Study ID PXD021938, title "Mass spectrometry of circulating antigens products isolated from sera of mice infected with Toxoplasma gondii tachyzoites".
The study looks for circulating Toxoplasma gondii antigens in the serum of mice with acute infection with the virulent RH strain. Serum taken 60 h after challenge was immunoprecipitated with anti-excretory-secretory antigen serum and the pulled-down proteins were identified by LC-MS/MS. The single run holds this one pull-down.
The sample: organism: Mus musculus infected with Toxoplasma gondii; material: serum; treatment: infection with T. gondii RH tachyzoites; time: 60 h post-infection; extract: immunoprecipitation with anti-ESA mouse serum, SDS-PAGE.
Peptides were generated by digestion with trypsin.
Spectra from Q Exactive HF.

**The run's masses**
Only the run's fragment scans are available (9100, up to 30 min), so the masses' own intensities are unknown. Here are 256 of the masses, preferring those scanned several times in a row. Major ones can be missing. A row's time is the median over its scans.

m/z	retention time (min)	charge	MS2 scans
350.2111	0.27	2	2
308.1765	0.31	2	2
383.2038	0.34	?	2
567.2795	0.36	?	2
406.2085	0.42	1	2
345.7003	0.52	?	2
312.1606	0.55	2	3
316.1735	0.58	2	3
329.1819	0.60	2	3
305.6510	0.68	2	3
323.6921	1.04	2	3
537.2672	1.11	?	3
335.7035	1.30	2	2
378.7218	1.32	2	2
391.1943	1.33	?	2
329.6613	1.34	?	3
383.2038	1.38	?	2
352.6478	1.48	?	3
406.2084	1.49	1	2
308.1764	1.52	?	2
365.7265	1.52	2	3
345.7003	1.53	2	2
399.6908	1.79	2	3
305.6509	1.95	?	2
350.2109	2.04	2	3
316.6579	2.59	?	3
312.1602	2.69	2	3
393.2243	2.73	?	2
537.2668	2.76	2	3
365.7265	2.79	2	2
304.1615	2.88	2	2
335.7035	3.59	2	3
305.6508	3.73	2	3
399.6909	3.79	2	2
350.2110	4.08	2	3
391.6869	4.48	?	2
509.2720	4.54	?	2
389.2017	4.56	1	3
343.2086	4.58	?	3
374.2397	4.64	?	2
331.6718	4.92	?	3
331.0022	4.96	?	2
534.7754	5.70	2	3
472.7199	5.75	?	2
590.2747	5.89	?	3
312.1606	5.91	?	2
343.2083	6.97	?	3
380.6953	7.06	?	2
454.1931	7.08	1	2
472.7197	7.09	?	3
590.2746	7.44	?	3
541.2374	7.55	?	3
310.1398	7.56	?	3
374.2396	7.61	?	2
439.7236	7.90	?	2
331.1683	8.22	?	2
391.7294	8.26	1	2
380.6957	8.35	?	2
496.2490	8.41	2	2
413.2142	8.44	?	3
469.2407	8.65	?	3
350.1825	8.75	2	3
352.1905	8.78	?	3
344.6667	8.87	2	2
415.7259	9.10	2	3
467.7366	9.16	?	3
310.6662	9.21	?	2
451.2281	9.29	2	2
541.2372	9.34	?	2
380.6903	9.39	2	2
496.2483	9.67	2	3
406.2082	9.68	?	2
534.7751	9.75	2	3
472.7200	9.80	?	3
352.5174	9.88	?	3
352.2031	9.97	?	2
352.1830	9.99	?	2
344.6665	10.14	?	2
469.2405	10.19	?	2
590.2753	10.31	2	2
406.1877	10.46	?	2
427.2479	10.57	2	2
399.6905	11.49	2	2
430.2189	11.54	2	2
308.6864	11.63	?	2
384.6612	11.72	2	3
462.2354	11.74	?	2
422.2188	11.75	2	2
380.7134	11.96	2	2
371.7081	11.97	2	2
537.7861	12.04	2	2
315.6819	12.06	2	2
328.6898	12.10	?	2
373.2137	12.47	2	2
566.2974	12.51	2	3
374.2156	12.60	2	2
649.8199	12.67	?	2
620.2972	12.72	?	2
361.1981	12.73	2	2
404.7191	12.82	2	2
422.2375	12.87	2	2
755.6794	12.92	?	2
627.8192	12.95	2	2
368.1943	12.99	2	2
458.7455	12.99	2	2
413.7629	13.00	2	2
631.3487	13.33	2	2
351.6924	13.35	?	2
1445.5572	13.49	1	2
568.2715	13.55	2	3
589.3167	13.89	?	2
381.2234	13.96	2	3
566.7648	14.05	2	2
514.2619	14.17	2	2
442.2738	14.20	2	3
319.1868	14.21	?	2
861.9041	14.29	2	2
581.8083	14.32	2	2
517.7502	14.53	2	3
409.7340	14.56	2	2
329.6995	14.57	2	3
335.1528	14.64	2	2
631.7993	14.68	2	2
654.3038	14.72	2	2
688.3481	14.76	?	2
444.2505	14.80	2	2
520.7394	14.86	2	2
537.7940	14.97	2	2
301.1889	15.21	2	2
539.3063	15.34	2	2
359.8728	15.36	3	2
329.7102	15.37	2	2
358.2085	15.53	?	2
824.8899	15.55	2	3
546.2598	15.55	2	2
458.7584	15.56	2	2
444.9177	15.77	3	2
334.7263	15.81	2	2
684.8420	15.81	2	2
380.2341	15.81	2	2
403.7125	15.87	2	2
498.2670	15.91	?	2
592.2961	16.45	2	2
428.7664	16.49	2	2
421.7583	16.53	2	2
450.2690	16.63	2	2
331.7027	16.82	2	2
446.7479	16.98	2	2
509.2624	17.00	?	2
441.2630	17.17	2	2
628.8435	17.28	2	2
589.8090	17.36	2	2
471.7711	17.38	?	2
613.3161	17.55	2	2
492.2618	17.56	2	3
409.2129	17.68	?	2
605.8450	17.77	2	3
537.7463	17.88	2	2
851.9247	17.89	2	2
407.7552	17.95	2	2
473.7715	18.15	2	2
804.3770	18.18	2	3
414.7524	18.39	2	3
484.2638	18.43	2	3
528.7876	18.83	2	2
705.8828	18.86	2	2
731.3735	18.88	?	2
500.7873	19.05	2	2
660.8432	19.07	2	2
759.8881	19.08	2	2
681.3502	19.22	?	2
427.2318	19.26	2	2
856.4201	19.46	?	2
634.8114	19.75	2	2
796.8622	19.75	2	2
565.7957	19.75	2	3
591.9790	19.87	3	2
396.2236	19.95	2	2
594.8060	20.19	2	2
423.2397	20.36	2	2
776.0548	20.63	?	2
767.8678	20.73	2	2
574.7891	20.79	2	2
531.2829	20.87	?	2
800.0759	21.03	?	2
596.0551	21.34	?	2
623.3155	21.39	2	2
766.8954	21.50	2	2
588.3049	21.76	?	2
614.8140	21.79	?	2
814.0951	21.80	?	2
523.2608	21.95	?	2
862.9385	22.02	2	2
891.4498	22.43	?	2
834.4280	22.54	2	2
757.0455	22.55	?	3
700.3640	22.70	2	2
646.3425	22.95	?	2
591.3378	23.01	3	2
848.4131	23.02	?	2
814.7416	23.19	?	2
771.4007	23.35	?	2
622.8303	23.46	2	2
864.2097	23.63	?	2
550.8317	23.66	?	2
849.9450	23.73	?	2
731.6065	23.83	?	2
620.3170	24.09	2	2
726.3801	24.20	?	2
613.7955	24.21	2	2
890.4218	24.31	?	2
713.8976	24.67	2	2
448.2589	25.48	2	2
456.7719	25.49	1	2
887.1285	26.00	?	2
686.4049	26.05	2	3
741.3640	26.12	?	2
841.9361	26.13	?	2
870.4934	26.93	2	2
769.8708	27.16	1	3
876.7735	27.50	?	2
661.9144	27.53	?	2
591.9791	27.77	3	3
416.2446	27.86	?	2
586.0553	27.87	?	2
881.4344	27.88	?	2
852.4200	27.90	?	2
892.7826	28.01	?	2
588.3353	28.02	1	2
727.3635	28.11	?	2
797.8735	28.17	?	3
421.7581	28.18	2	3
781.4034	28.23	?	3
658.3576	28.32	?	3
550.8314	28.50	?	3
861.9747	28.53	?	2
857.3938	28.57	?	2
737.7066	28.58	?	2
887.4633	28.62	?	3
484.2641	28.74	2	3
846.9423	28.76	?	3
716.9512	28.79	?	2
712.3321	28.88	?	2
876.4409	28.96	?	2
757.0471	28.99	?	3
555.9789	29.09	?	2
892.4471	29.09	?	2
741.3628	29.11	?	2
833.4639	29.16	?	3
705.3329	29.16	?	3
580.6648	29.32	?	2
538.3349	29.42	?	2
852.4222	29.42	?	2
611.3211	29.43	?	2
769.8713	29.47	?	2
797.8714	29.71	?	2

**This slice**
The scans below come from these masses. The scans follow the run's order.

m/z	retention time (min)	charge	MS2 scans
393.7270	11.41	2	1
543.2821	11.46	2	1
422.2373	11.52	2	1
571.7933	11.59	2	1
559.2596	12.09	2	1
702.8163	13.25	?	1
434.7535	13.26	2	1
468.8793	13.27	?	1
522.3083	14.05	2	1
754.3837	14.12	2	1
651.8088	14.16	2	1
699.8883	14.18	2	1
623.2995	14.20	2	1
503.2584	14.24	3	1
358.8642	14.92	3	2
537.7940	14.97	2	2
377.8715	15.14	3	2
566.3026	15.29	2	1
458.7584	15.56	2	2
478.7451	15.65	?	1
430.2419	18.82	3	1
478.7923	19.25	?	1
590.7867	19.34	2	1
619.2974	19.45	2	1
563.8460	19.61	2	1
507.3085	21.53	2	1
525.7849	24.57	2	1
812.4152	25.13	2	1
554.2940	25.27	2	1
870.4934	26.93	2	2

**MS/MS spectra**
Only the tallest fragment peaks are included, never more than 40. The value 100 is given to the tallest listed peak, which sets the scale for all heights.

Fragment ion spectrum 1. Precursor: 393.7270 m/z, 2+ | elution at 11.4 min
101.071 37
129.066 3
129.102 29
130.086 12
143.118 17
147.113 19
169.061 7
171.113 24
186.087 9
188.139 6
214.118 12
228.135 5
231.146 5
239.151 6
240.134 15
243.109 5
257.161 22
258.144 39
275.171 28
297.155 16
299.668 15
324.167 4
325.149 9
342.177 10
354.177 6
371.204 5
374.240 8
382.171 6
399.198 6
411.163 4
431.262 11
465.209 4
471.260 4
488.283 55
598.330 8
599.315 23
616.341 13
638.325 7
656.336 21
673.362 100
Assignment: LGQGGVQK - 99%
Matched peaks:
- 147.113: y1
- 275.171: y2
- 374.240: y3
- 431.262: y4
- 488.283: y5
- 616.341: y6
- 673.362: y7
- 171.113: b2
- 129.102: y1-H2O
- 130.086: y1-NH3
- 257.161: y2-H2O
- 258.144: y2-NH3
- 471.260: y5-NH3
- 599.315: y6-NH3
- 656.336: y7-NH3
- 143.118: a2
- 186.087: internal GQ
- 214.118: internal GGV
- 228.135: internal VQ
- 243.109: internal GQG
- 342.177: internal QGGV
- 101.071: immonium Q

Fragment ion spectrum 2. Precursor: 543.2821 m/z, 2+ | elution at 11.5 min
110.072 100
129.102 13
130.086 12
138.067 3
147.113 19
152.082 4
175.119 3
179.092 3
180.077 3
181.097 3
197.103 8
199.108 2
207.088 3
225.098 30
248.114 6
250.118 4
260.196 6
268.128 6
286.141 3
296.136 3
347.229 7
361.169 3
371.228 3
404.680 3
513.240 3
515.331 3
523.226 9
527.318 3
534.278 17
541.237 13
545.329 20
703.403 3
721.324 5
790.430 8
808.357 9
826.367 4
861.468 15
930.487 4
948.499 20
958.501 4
Assignment: HSASGTPTSIK - 99%
Matched peaks:
- 147.113: y1
- 260.196: y2
- 347.229: y3
- 545.329: y5
- 703.403: y7
- 790.430: y8
- 861.468: y9
- 948.499: y10
- 225.098: b2
- 296.136: b3
- 541.237: b6
- 826.367: b9
- 129.102: y1-H2O
- 130.086: y1-NH3
- 527.318: y5-H2O
- 930.487: y10-H2O
- 207.088: b2-H2O
- 523.226: b6-H2O
- 721.324: b8-H2O
- 361.169: b8-H2O++
- 808.357: b9-H2O
- 404.680: b9-H2O++
- 197.103: a2
- 513.240: a6
- 534.278: p-H2O++
- 181.097: internal TP-H2O
- 199.108: internal TP
- 268.128: internal PTS-H2O
- 286.141: internal PTS
- 110.072: immonium H

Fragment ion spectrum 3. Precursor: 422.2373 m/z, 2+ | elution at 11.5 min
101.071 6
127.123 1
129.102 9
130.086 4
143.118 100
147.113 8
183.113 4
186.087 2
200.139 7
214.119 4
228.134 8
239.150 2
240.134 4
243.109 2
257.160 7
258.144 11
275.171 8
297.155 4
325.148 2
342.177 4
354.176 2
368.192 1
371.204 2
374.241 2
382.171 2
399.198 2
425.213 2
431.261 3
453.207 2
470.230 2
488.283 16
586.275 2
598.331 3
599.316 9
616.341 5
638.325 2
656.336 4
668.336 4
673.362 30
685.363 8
Compared with scan 1, this peptide measures about 57.02 Da heavier. The peaks in common include scan 1's y1, y2, y3, y4, y5, y6 and y7. Shifted by that mass: scan 1's b2 to 228.134.
Assignment: (cam)-LGQGGVQK - 85%
Matched peaks:
- 147.113: y1
- 275.171: y2
- 374.241: y3
- 431.261: y4
- 488.283: y5
- 616.341: y6
- 673.362: y7
- 228.134: b2
- 129.102: y1-H2O
- 130.086: y1-NH3
- 257.160: y2-H2O
- 258.144: y2-NH3
- 599.316: y6-NH3
- 656.336: y7-NH3
- 453.207: b5-NH3
- 143.118: a1
- 200.139: a2
- 186.087: internal GQ
- 214.119: internal GGV
- 243.109: internal GQG
- 342.177: internal QGGV
- 101.071: immonium Q

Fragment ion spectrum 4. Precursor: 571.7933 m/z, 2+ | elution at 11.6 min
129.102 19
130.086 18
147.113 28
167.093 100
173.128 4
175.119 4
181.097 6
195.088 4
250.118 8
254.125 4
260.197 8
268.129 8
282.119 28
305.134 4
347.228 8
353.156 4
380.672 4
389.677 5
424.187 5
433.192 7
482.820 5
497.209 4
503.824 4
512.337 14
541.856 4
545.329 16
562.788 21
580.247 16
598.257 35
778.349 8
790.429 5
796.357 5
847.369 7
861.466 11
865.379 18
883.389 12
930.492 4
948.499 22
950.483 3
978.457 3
Compared with scan 2, the neutral mass is about 57.02 Da heavier. The peaks in common include scan 2's y1, y2, y3, y5, y8, y9 and y10. Shifted by that mass: scan 2's b2 to 282.119, b3 to 353.156, b6 to 598.257, b9 to 883.389.
Assignment: H(cam)SASGTPTSIK - 80%; alternatively (cam)-HSASGTPTSIK - 10%
Matched peaks, taking the likeliest candidate:
- 147.113: y1
- 260.197: y2
- 347.228: y3
- 545.329: y5
- 790.429: y8
- 861.466: y9
- 948.499: y10
- 282.119: b2
- 353.156: b3
- 497.209: b5
- 598.257: b6
- 796.357: b8
- 883.389: b9
- 129.102: y1-H2O
- 130.086: y1-NH3
- 930.492: y10-H2O
- 580.247: b6-H2O
- 778.349: b8-H2O
- 389.677: b8-H2O++
- 865.379: b9-H2O
- 433.192: b9-H2O++
- 978.457: b10-H2O
- 167.093: a1
- 254.125: a2
- 562.788: p-H2O++

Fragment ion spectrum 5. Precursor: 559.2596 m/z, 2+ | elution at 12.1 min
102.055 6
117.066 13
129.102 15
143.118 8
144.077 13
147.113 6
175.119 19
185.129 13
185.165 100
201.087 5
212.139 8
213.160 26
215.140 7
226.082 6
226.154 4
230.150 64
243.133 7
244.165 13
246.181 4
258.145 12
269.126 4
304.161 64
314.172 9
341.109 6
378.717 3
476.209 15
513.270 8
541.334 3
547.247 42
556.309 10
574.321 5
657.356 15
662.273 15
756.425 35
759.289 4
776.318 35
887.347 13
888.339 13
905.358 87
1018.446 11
Assignment: VIENDAGDER - 99%
Matched peaks:
- 175.119: y1
- 304.161: y2
- 476.209: y4
- 547.247: y5
- 662.273: y6
- 776.318: y7
- 905.358: y8
- 1018.446: y9
- 213.160: b2
- 759.289: y7-NH3
- 887.347: y8-H2O
- 888.339: y8-NH3
- 185.165: a2
- 215.140: internal IE-CO
- 243.133: internal IE
- 102.055: immonium E

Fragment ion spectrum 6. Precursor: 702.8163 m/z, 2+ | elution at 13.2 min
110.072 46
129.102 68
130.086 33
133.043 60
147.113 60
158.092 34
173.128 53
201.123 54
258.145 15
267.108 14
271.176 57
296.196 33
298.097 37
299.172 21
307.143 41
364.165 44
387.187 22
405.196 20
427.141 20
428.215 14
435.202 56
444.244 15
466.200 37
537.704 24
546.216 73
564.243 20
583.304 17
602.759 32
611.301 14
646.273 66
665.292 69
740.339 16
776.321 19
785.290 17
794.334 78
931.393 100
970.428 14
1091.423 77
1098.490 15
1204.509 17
Assignment: ISIC(cam)HETEAGC(cam)K - 99%
Matched peaks:
- 147.113: y1
- 307.143: y2
- 364.165: y3
- 435.202: y4
- 564.243: y5
- 665.292: y6
- 794.334: y7
- 931.393: y8
- 466.200: y8++
- 1091.423: y9
- 546.216: y9++
- 1204.509: y10
- 602.759: y10++
- 646.273: y11++
- 201.123: b2
- 611.301: b5
- 740.339: b6
- 970.428: b8
- 1098.490: b10
- 129.102: y1-H2O
- 130.086: y1-NH3
- 776.321: y7-H2O
- 537.704: y9-NH3++
- 296.196: b3-H2O
- 173.128: a2
- 583.304: a5
- 267.108: internal HE
- 298.097: internal C(cam)H
- 427.141: internal C(cam)HE
- 110.072: immonium H
- 133.043: immonium C(cam)

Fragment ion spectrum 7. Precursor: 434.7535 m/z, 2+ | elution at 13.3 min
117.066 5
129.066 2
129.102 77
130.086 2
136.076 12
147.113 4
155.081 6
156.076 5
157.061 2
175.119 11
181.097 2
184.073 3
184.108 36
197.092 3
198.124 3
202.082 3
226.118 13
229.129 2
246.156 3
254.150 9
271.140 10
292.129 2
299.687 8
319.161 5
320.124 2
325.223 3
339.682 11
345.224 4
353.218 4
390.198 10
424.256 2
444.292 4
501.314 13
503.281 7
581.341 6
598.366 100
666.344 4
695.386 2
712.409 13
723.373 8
Assignment: GVNPGVVAR - 99%
Matched peaks:
- 175.119: y1
- 246.156: y2
- 345.224: y3
- 444.292: y4
- 501.314: y5
- 598.366: y6
- 299.687: y6++
- 712.409: y7
- 271.140: b3
- 229.129: y2-NH3
- 581.341: y6-NH3
- 695.386: y7-NH3
- 129.102: a2
- 155.081: internal PG
- 254.150: internal PGV
- 353.218: internal PGVV
- 424.256: internal PGVVA

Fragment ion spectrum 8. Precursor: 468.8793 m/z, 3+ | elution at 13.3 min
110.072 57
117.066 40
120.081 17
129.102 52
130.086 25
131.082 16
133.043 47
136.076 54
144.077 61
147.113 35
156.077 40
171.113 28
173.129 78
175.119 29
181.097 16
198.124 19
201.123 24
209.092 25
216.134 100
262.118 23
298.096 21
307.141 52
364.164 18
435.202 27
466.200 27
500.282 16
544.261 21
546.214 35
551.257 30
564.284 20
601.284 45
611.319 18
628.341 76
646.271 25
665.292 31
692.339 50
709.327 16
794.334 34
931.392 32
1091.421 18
The same neutral mass as scan 6, in a different charge state and at about the same time. Shared peaks include that scan's y4, y6, y7, y8, y8++, y9, y9++ and y11++.
Assignment: ISIC(cam)HETEAGC(cam)K - 99%
Matched peaks:
- 147.113: y1
- 307.141: y2
- 364.164: y3
- 435.202: y4
- 665.292: y6
- 794.334: y7
- 931.392: y8
- 466.200: y8++
- 1091.421: y9
- 546.214: y9++
- 646.271: y11++
- 201.123: b2
- 129.102: y1-H2O
- 130.086: y1-NH3
- 173.129: a2
- 110.072: immonium H
- 133.043: immonium C(cam)

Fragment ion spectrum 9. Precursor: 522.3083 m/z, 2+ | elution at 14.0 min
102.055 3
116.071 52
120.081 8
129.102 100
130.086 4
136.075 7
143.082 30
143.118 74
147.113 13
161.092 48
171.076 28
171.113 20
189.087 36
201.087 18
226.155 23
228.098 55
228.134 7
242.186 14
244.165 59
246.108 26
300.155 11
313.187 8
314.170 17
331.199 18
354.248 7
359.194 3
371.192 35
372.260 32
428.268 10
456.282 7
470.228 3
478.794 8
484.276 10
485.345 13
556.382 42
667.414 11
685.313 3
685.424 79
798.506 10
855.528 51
Assignment: STGIEAIKPK - 99%
Matched peaks:
- 147.113: y1
- 244.165: y2
- 372.260: y3
- 485.345: y4
- 556.382: y5
- 685.424: y6
- 798.506: y7
- 855.528: y8
- 428.268: y8++
- 478.794: y9++
- 189.087: b2
- 246.108: b3
- 359.194: b4
- 129.102: y1-H2O
- 130.086: y1-NH3
- 226.155: y2-H2O
- 354.248: y3-H2O
- 667.414: y6-H2O
- 171.076: b2-H2O
- 228.098: b3-H2O
- 470.228: b5-H2O
- 161.092: a2
- 331.199: a4
- 143.118: internal GI-CO
- 171.113: internal GI
- 201.087: internal EA
- 242.186: internal IK
- 300.155: internal GIE
- 314.170: internal IEA
- 371.192: internal GIEA
- 102.055: immonium E

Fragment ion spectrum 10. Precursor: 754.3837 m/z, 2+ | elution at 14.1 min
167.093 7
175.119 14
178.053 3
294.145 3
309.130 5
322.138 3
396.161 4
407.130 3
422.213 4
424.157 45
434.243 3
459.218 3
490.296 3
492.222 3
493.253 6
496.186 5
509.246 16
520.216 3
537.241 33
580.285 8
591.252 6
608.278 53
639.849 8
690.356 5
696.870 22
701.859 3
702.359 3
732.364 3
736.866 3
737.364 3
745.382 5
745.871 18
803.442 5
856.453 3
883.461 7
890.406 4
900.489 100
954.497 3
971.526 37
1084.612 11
Assignment: not identified

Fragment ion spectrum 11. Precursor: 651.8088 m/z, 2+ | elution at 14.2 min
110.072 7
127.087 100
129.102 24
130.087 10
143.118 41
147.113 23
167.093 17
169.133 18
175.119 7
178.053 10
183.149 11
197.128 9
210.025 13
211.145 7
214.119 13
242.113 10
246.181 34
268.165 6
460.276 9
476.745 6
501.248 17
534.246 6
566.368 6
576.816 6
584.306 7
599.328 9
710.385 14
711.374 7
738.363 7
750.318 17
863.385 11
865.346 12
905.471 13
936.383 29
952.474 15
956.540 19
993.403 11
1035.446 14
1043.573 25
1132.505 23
Assignment: (cam)-LPVADSEAC(cam)QR - 85%
Matched peaks:
- 175.119: y1
- 534.246: y4
- 750.318: y6
- 865.346: y7
- 936.383: y8
- 1035.446: y9
- 1132.505: y10
- 268.165: b2
- 143.118: a1

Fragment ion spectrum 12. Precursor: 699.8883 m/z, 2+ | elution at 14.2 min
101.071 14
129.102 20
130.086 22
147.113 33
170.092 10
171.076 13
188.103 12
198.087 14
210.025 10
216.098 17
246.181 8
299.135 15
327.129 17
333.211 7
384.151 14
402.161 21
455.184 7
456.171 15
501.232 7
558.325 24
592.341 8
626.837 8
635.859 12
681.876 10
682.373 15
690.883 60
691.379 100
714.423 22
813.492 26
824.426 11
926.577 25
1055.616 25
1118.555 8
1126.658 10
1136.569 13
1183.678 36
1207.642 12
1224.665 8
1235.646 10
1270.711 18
Assignment: QSGAELVRPGASVK - 99%
Matched peaks:
- 147.113: y1
- 246.181: y2
- 333.211: y3
- 558.325: y6
- 714.423: y7
- 813.492: y8
- 926.577: y9
- 1055.616: y10
- 1126.658: y11
- 1183.678: y12
- 592.341: y12++
- 1270.711: y13
- 635.859: y13++
- 216.098: b2
- 626.837: b13++
- 129.102: y1-H2O
- 130.086: y1-NH3
- 198.087: b2-H2O
- 327.129: b4-NH3
- 455.184: b5-H2O
- 456.171: b5-NH3
- 824.426: b8-NH3
- 1136.569: b12-NH3
- 1235.646: b13-NH3
- 101.071: a1
- 188.103: a2
- 690.883: p-H2O++
- 691.379: p-NH3++

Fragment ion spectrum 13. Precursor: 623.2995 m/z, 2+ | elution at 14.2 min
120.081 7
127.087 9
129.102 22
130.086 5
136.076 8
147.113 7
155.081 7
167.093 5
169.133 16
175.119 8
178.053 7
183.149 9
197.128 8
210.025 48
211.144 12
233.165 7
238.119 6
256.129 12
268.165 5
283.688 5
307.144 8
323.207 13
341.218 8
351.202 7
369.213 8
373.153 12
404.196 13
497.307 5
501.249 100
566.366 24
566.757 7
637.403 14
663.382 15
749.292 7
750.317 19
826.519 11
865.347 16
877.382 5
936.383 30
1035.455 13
Relative to scan 11, the neutral mass is about 57.02 Da lighter. The peaks in common include that scan's y1, y6, y7, y8 and y9. Moved by the same mass: scan 11's b2 to 211.144.
Assignment: LPVADSEAC(cam)QR - 99%
Matched peaks:
- 175.119: y1
- 750.317: y6
- 865.347: y7
- 936.383: y8
- 1035.455: y9
- 566.757: y10++
- 211.144: b2
- 183.149: a2
- 268.165: internal PVA

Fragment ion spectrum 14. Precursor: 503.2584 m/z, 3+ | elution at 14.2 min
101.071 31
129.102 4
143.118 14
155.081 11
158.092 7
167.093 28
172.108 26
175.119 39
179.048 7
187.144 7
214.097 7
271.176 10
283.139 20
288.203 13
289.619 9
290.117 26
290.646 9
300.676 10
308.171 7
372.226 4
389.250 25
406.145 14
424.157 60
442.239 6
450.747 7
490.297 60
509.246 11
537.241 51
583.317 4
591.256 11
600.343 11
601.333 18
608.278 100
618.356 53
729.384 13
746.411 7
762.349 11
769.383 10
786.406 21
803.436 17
Assignment: (cam)-DNHLAPGQQTTLR - 60%; alternatively DNH(cam)LAPGQQTTLR - 10%
Matched peaks, taking the likeliest candidate:
- 175.119: y1
- 288.203: y2
- 389.250: y3
- 490.297: y4
- 618.356: y5
- 746.411: y6
- 803.436: y7
- 450.747: y8++
- 424.157: b3
- 537.241: b4
- 608.278: b5
- 762.349: b7
- 158.092: y1-NH3
- 271.176: y2-NH3
- 372.226: y3-NH3
- 600.343: y5-H2O
- 601.333: y5-NH3
- 300.676: y5-H2O++
- 729.384: y6-NH3
- 786.406: y7-NH3
- 442.239: y8-NH3++
- 406.145: b3-H2O
- 591.256: b5-NH3
- 509.246: a4
- 155.081: internal PG
- 283.139: internal PGQ
- 101.071: immonium Q

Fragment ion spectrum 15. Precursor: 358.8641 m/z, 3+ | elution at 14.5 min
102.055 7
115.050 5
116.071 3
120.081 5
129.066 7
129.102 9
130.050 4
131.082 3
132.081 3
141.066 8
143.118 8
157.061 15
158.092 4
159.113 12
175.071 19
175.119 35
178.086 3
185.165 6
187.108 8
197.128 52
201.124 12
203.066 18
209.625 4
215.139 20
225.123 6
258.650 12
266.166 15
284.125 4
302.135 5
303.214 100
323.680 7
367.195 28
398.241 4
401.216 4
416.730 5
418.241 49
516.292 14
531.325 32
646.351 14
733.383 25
Assignment: ELVSDLDKR - 99%
Matched peaks:
- 175.119: y1
- 303.214: y2
- 418.241: y3
- 209.625: y3++
- 531.325: y4
- 266.166: y4++
- 646.351: y5
- 323.680: y5++
- 733.383: y6
- 367.195: y6++
- 416.730: y7++
- 158.092: y1-NH3
- 401.216: y3-NH3
- 225.123: b2-H2O
- 102.055: a1
- 215.139: a2
- 159.113: internal VS-CO
- 175.071: internal SD-CO
- 187.108: internal VS
- 203.066: internal SD
- 284.125: internal VSD-H2O
- 302.135: internal VSD

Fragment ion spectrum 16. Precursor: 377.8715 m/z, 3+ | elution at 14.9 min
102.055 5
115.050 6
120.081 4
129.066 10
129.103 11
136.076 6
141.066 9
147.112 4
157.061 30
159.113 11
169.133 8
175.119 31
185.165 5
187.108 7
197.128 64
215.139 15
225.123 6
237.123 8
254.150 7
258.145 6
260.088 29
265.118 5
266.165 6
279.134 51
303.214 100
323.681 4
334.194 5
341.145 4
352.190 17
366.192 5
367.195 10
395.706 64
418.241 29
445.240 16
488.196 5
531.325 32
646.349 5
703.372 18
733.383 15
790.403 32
Compared with scan 15, the neutral mass is about 57.02 Da heavier. The peaks in common include scan 15's y1, y2, y3, y4 and y4++. Moved by the same mass, divided by the ion's charge: scan 15's y5 to 703.372, y5++ to 352.190, y6 to 790.403, y6++ to 395.706, y7++ to 445.240.
Assignment: ELVSD(cam)LDKR - 75%
Matched peaks:
- 175.119: y1
- 303.214: y2
- 418.241: y3
- 531.325: y4
- 266.165: y4++
- 703.372: y5
- 352.190: y5++
- 790.403: y6
- 395.706: y6++
- 445.240: y7++
- 225.123: b2-H2O
- 102.055: a1
- 215.139: a2
- 159.113: internal VS-CO
- 187.108: internal VS
- 260.088: internal SD(cam)
- 488.196: internal SD(cam)LD

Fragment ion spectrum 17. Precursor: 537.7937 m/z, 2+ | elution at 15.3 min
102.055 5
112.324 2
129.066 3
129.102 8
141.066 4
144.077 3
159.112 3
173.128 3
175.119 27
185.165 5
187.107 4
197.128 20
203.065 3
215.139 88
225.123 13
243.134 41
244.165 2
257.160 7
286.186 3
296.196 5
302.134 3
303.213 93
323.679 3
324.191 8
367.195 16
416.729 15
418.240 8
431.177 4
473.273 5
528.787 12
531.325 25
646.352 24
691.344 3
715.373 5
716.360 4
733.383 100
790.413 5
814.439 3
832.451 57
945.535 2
Same neutral mass as scan 15, at another charge. Shared peaks include that scan's y2, y3, y4, y5, y5++, y6, y6++ and y7++.
Assignment: ELVSDLDKR - 99%
Matched peaks:
- 175.119: y1
- 303.213: y2
- 418.240: y3
- 531.325: y4
- 646.352: y5
- 323.679: y5++
- 733.383: y6
- 367.195: y6++
- 832.451: y7
- 416.729: y7++
- 945.535: y8
- 473.273: y8++
- 243.134: b2
- 286.186: y2-NH3
- 257.160: y4-H2O++
- 715.373: y6-H2O
- 716.360: y6-NH3
- 814.439: y7-H2O
- 225.123: b2-H2O
- 324.191: b3-H2O
- 102.055: a1
- 215.139: a2
- 528.787: p-H2O++
- 159.112: internal VS-CO
- 187.107: internal VS
- 203.065: internal SD
- 302.134: internal VSD
- 431.177: internal SDLD

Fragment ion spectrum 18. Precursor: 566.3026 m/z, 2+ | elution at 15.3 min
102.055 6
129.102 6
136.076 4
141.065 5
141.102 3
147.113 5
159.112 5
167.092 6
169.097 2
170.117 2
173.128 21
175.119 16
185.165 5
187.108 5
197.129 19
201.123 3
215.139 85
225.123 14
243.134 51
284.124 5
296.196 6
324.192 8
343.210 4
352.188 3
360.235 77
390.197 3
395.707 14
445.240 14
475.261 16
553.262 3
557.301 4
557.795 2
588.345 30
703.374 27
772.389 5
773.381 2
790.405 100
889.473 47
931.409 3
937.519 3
Against scan 17, the neutral mass is about 57.02 Da heavier. Shared peaks include that scan's b2 and y1. Shifted by that mass, divided by the ion's charge: that scan's y2 to 360.235, y3 to 475.261, y4 to 588.345, y5 to 703.374, y5++ to 352.188.
Assignment: ELVSDLDK(cam)R - 75%
Matched peaks:
- 175.119: y1
- 360.235: y2
- 475.261: y3
- 588.345: y4
- 703.374: y5
- 352.188: y5++
- 790.405: y6
- 395.707: y6++
- 889.473: y7
- 445.240: y7++
- 243.134: b2
- 343.210: y2-NH3
- 772.389: y6-H2O
- 773.381: y6-NH3
- 225.123: b2-H2O
- 324.192: b3-H2O
- 102.055: a1
- 215.139: a2
- 557.301: p-H2O++
- 557.795: p-NH3++
- 159.112: internal VS-CO
- 169.097: internal VS-H2O
- 187.108: internal VS

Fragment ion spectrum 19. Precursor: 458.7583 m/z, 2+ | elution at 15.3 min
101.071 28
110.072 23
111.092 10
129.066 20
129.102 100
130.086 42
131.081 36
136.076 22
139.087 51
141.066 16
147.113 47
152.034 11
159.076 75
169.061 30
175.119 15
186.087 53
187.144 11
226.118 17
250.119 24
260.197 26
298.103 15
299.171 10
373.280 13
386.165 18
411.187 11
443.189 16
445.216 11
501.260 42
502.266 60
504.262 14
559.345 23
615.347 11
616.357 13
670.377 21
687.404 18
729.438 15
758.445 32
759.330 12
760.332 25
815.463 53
Assignment: TGAQE(cam)LLK - 90%
Matched peaks:
- 147.113: y1
- 260.197: y2
- 373.280: y3
- 559.345: y4
- 687.404: y5
- 758.445: y6
- 815.463: y7
- 159.076: b2
- 129.102: y1-H2O
- 130.086: y1-NH3
- 670.377: y5-NH3
- 141.066: b2-H2O
- 131.081: a2
- 386.165: internal AQE(cam)
- 443.189: internal GAQE(cam)
- 101.071: immonium Q

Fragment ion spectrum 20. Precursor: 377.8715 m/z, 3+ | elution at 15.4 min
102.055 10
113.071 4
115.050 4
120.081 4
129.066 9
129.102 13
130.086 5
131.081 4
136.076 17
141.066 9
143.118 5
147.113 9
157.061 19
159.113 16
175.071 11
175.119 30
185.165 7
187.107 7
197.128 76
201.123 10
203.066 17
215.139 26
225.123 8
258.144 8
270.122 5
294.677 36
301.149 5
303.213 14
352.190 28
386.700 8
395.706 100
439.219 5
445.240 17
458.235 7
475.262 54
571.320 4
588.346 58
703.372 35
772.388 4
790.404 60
Relative to scan 17, the neutral mass is about 57.02 Da heavier. Recurring here: that scan's y1 and y2. Moved by the same mass, divided by the ion's charge: scan 17's y3 to 475.262, y4 to 588.346, y5 to 703.372, y5++ to 352.190, y6 to 790.404.
Assignment: ELVSDLD(cam)KR - 75%
Matched peaks:
- 175.119: y1
- 303.213: y2
- 475.262: y3
- 588.346: y4
- 294.677: y4++
- 703.372: y5
- 352.190: y5++
- 790.404: y6
- 395.706: y6++
- 445.240: y7++
- 458.235: y3-NH3
- 571.320: y4-NH3
- 772.388: y6-H2O
- 386.700: y6-H2O++
- 225.123: b2-H2O
- 102.055: a1
- 215.139: a2
- 159.113: internal VS-CO
- 175.071: internal SD-CO
- 187.107: internal VS
- 203.066: internal SD
- 301.149: internal D(cam)K

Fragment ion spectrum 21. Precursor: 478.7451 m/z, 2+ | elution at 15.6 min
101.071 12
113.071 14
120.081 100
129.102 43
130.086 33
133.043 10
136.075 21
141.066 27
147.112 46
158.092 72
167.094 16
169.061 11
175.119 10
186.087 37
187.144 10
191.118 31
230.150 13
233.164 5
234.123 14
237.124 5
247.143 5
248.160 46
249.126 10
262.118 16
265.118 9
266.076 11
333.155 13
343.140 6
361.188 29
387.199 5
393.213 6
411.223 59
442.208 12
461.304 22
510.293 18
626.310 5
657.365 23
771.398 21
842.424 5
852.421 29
Assignment: NANFVYTK - 99%
Matched peaks:
- 147.112: y1
- 248.160: y2
- 411.223: y3
- 510.293: y4
- 657.365: y5
- 771.398: y6
- 842.424: y7
- 186.087: b2
- 129.102: y1-H2O
- 130.086: y1-NH3
- 230.150: y2-H2O
- 393.213: y3-H2O
- 169.061: b2-NH3
- 158.092: a2
- 234.123: internal NF-CO
- 237.124: internal YT-CO
- 247.143: internal FV
- 262.118: internal NF
- 265.118: internal YT
- 333.155: internal ANF
- 361.188: internal NFV
- 120.081: immonium F
- 136.075: immonium Y

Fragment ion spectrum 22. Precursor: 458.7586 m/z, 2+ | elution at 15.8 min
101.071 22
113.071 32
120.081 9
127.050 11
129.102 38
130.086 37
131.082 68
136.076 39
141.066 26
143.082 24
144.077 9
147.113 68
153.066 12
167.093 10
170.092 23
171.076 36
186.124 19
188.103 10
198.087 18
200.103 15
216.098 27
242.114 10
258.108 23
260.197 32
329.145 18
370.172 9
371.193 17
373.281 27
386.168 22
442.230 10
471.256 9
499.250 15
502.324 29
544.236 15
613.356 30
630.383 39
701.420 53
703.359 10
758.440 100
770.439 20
The same precursor as scan 19. A modification may sit on another residue here, which would move the fragments between the two sites. The peaks in common include that scan's y1, y2 and y3.
Assignment: (cam)-TGAQELLK - 85%
Matched peaks:
- 147.113: y1
- 260.197: y2
- 373.281: y3
- 502.324: y4
- 630.383: y5
- 701.420: y6
- 758.440: y7
- 216.098: b2
- 544.236: b5
- 129.102: y1-H2O
- 130.086: y1-NH3
- 613.356: y5-NH3
- 198.087: b2-H2O
- 131.082: a1
- 188.103: a2
- 200.103: internal AQ
- 258.108: internal QE
- 329.145: internal AQE
- 371.193: internal QEL
- 386.168: internal GAQE
- 442.230: internal AQEL
- 101.071: immonium Q

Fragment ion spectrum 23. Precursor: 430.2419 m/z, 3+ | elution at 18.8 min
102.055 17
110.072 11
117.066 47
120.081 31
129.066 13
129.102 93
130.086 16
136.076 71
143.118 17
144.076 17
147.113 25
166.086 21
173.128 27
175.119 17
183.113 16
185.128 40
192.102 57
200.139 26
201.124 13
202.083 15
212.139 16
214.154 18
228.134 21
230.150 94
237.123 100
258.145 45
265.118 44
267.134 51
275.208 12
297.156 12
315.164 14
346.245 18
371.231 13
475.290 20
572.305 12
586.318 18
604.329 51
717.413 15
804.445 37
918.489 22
Assignment: (cam)-SLLNSLEEAKK - 70%
Matched peaks:
- 147.113: y1
- 275.208: y2
- 346.245: y3
- 475.290: y4
- 604.329: y5
- 717.413: y6
- 804.445: y7
- 918.489: y8
- 258.145: b2
- 371.231: b3
- 572.305: b5
- 129.102: y1-H2O
- 130.086: y1-NH3
- 586.318: y5-H2O
- 117.066: a1
- 230.150: a2
- 297.156: internal LNS-H2O
- 315.164: internal LNS
- 102.055: immonium E

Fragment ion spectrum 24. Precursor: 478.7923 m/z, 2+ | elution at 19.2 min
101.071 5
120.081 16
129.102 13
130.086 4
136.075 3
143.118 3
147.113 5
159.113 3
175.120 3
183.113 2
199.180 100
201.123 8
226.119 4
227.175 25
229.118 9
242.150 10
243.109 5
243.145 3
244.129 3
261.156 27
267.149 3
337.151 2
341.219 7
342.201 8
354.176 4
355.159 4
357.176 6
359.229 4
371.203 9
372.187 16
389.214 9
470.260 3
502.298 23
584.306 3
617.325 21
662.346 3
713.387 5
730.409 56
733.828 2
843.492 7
Assignment: LILDIQNK - 99%
Matched peaks:
- 147.113: y1
- 261.156: y2
- 389.214: y3
- 502.298: y4
- 617.325: y5
- 730.409: y6
- 843.492: y7
- 227.175: b2
- 129.102: y1-H2O
- 130.086: y1-NH3
- 243.145: y2-H2O
- 244.129: y2-NH3
- 371.203: y3-H2O
- 372.187: y3-NH3
- 713.387: y6-NH3
- 199.180: a2
- 201.123: internal LD-CO
- 229.118: internal LD
- 242.150: internal IQ
- 243.109: internal QN
- 342.201: internal ILD
- 357.176: internal DIQ
- 470.260: internal LDIQ
- 101.071: immonium Q

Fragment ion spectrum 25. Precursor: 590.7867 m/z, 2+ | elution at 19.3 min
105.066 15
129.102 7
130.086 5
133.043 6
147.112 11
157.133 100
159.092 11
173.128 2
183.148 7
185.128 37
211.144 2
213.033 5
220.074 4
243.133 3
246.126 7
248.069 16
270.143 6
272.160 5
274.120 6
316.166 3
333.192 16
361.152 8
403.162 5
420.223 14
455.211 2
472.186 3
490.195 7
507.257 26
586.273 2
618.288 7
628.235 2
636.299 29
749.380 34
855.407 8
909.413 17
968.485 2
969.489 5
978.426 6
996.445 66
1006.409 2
Assignment: ALSC(cam)LESSWK - 99%
Matched peaks:
- 147.112: y1
- 333.192: y2
- 420.223: y3
- 507.257: y4
- 636.299: y5
- 749.380: y6
- 909.413: y7
- 455.211: y7++
- 996.445: y8
- 185.128: b2
- 272.160: b3
- 129.102: y1-H2O
- 130.086: y1-NH3
- 316.166: y2-NH3
- 618.288: y5-H2O
- 978.426: y8-H2O
- 157.133: a2
- 220.074: internal SC(cam)-CO
- 243.133: internal LE
- 246.126: internal C(cam)L-CO
- 248.069: internal SC(cam)
- 274.120: internal C(cam)L
- 361.152: internal LSC(cam)
- 403.162: internal C(cam)LE
- 490.195: internal SC(cam)LE
- 133.043: immonium C(cam)
- 159.092: immonium W

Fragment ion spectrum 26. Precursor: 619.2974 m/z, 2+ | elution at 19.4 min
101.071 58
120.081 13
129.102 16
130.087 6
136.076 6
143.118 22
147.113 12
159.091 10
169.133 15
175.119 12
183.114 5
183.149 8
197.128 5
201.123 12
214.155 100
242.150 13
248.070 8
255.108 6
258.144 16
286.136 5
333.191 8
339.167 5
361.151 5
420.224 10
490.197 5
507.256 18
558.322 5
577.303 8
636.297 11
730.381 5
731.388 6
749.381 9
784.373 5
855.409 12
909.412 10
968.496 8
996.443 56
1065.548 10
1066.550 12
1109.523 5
Relative to scan 25, the neutral mass is about 57.02 Da heavier. The peaks in common include that scan's y1, y2, y3, y4, y5, y6, y7 and y8. Shifted by that mass: scan 25's b2 to 242.150.
Assignment: (cam)-ALSC(cam)LESSWK - 80%
Matched peaks:
- 147.113: y1
- 333.191: y2
- 420.224: y3
- 507.256: y4
- 636.297: y5
- 749.381: y6
- 909.412: y7
- 996.443: y8
- 1109.523: y9
- 242.150: b2
- 129.102: y1-H2O
- 130.087: y1-NH3
- 101.071: a1
- 214.155: a2
- 183.114: internal LS-H2O
- 201.123: internal LS
- 248.070: internal SC(cam)
- 361.151: internal LSC(cam)
- 490.197: internal SC(cam)LE
- 159.091: immonium W

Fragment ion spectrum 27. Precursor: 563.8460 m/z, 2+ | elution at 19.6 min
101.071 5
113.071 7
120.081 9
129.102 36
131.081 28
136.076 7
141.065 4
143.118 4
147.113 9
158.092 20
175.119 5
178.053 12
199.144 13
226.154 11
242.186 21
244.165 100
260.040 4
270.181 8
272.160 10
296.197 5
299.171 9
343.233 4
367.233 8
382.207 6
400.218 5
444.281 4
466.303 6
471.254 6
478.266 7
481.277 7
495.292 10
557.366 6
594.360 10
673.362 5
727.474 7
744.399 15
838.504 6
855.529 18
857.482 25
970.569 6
Assignment: (cam)-TIQAVLTVPK - 65%
Matched peaks:
- 147.113: y1
- 244.165: y2
- 343.233: y3
- 444.281: y4
- 557.366: y5
- 727.474: y7
- 855.529: y8
- 272.160: b2
- 400.218: b3
- 471.254: b4
- 129.102: y1-H2O
- 226.154: y2-H2O
- 270.181: y5-H2O++
- 838.504: y8-NH3
- 382.207: b3-H2O
- 131.081: a1
- 299.171: internal QAV
- 101.071: immonium Q

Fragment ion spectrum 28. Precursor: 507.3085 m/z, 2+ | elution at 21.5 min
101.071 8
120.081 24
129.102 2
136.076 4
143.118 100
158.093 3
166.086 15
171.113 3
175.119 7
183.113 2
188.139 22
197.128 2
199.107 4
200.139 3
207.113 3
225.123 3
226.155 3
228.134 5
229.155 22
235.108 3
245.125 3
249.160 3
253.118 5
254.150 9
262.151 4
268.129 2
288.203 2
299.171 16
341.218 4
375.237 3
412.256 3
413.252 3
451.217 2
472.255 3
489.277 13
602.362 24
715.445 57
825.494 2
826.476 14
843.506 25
Assignment: (cam)-LQLLNLSR - 90%
Matched peaks:
- 175.119: y1
- 262.151: y2
- 375.237: y3
- 489.277: y4
- 602.362: y5
- 715.445: y6
- 843.506: y7
- 171.113: b1
- 299.171: b2
- 412.256: b3
- 158.093: y1-NH3
- 245.125: y2-NH3
- 472.255: y4-NH3
- 825.494: y7-H2O
- 826.476: y7-NH3
- 413.252: y7-H2O++
- 143.118: a1
- 200.139: internal LN-CO
- 228.134: internal LN
- 341.218: internal LLN
- 101.071: immonium Q

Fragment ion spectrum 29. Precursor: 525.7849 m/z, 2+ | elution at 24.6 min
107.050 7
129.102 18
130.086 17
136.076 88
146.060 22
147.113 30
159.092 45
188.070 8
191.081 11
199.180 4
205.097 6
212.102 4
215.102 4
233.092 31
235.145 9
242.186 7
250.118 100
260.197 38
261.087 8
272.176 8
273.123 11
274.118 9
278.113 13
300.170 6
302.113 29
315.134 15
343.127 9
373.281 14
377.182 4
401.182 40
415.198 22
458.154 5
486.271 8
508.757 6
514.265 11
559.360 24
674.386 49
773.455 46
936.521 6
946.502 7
Assignment: NYVDWILK - 99%
Matched peaks:
- 147.113: y1
- 260.197: y2
- 373.281: y3
- 559.360: y4
- 674.386: y5
- 773.455: y6
- 936.521: y7
- 278.113: b2
- 377.182: b3
- 129.102: y1-H2O
- 130.086: y1-NH3
- 242.186: y2-H2O
- 261.087: b2-NH3
- 250.118: a2
- 215.102: internal VD
- 272.176: internal WI-CO
- 274.118: internal DW-CO
- 300.170: internal WI
- 302.113: internal DW
- 401.182: internal VDW
- 415.198: internal DWI
- 514.265: internal VDWI
- 136.076: immonium Y
- 159.092: immonium W

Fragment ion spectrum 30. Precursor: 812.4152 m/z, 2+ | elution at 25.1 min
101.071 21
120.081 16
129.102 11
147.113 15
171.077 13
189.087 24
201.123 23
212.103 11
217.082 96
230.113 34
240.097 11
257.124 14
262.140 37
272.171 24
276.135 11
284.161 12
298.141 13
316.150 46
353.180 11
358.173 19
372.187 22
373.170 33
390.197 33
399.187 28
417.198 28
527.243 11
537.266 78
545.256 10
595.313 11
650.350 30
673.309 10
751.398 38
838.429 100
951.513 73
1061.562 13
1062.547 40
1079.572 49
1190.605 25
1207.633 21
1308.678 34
Assignment: TDVTQQLSTLFQDK - 99%
Matched peaks:
- 147.113: y1
- 262.140: y2
- 390.197: y3
- 537.266: y4
- 650.350: y5
- 751.398: y6
- 838.429: y7
- 951.513: y8
- 1079.572: y9
- 1207.633: y10
- 1308.678: y11
- 217.082: b2
- 316.150: b3
- 417.198: b4
- 545.256: b5
- 673.309: b6
- 129.102: y1-H2O
- 372.187: y3-H2O
- 373.170: y3-NH3
- 1061.562: y9-H2O
- 1062.547: y9-NH3
- 1190.605: y10-NH3
- 595.313: y10-H2O++
- 298.141: b3-H2O
- 399.187: b4-H2O
- 527.243: b5-H2O
- 189.087: a2
- 201.123: internal VT
- 212.103: internal TQ-H2O
- 230.113: internal TQ
- 257.124: internal QQ
- 276.135: internal FQ
- 358.173: internal TQQ
- 101.071: immonium Q
- 120.081: immonium F

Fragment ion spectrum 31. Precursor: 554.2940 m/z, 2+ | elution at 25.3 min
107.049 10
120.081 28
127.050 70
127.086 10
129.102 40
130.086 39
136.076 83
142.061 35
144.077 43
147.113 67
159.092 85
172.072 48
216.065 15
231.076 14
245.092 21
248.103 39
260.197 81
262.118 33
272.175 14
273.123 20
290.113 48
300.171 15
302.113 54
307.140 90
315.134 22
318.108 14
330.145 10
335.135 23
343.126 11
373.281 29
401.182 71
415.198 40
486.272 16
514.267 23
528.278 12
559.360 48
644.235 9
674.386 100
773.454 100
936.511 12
Against scan 29, this peptide measures about 57.02 Da heavier. Shared peaks include that scan's y1, y2, y3, y4, y5, y6 and y7. Shifted by that mass: scan 29's b2 to 335.135.
Assignment: (cam)-NYVDWILK - 85%
Matched peaks:
- 147.113: y1
- 260.197: y2
- 373.281: y3
- 559.360: y4
- 674.386: y5
- 773.454: y6
- 936.511: y7
- 172.072: b1
- 335.135: b2
- 129.102: y1-H2O
- 130.086: y1-NH3
- 318.108: b2-NH3
- 144.077: a1
- 307.140: a2
- 272.175: internal WI-CO
- 300.171: internal WI
- 302.113: internal DW
- 401.182: internal VDW
- 415.198: internal DWI
- 514.267: internal VDWI
- 528.278: internal DWIL
- 136.076: immonium Y
- 159.092: immonium W

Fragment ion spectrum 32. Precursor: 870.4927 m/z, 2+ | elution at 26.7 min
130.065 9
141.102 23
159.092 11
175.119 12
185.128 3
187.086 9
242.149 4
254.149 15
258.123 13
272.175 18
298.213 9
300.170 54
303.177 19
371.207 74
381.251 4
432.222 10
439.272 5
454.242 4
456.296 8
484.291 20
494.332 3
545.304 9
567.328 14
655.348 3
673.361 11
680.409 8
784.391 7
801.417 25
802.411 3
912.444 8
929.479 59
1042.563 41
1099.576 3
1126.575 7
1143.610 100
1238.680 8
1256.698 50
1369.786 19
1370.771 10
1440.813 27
Assignment: LWALLTIQQQLEQR - 99%
Matched peaks:
- 175.119: y1
- 303.177: y2
- 432.222: y3
- 545.304: y4
- 673.361: y5
- 801.417: y6
- 929.479: y7
- 1042.563: y8
- 1143.610: y9
- 1256.698: y10
- 1369.786: y11
- 1440.813: y12
- 300.170: b2
- 371.207: b3
- 484.291: b4
- 655.348: y5-H2O
- 784.391: y6-NH3
- 912.444: y7-NH3
- 1126.575: y9-NH3
- 1238.680: y10-H2O
- 680.409: b6-H2O
- 272.175: a2
- 456.296: a4
- 185.128: internal AL
- 242.149: internal IQ
- 258.123: internal WA
- 298.213: internal ALL
- 159.092: immonium W

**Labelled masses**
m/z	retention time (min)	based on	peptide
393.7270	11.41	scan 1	LGQGGVQK
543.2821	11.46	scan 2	HSASGTPTSIK
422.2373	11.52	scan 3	(cam)-LGQGGVQK
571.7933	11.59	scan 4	H(cam)SASGTPTSIK (site uncertain)
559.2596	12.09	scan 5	VIENDAGDER
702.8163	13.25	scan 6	ISIC(cam)HETEAGC(cam)K
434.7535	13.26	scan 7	GVNPGVVAR
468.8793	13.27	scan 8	ISIC(cam)HETEAGC(cam)K
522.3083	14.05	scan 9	STGIEAIKPK
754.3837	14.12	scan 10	no label
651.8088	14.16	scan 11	(cam)-LPVADSEAC(cam)QR
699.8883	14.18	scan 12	QSGAELVRPGASVK
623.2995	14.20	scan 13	LPVADSEAC(cam)QR
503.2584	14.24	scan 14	(cam)-DNHLAPGQQTTLR (uncertain)
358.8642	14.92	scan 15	ELVSDLDKR
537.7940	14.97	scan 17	ELVSDLDKR
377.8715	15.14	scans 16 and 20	ELVSDLD(cam)KR (uncertain)
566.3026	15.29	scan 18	ELVSDLDK(cam)R (uncertain)
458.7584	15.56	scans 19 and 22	TGAQE(cam)LLK
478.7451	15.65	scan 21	NANFVYTK
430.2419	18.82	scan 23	(cam)-SLLNSLEEAKK (uncertain)
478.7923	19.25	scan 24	LILDIQNK
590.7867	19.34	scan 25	ALSC(cam)LESSWK
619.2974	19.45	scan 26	(cam)-ALSC(cam)LESSWK (uncertain)
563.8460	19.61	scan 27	(cam)-TIQAVLTVPK (uncertain)
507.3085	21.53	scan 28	(cam)-LQLLNLSR
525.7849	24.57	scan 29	NYVDWILK
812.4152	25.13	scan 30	TDVTQQLSTLFQDK
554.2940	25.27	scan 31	(cam)-NYVDWILK
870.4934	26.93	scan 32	LWALLTIQQQLEQR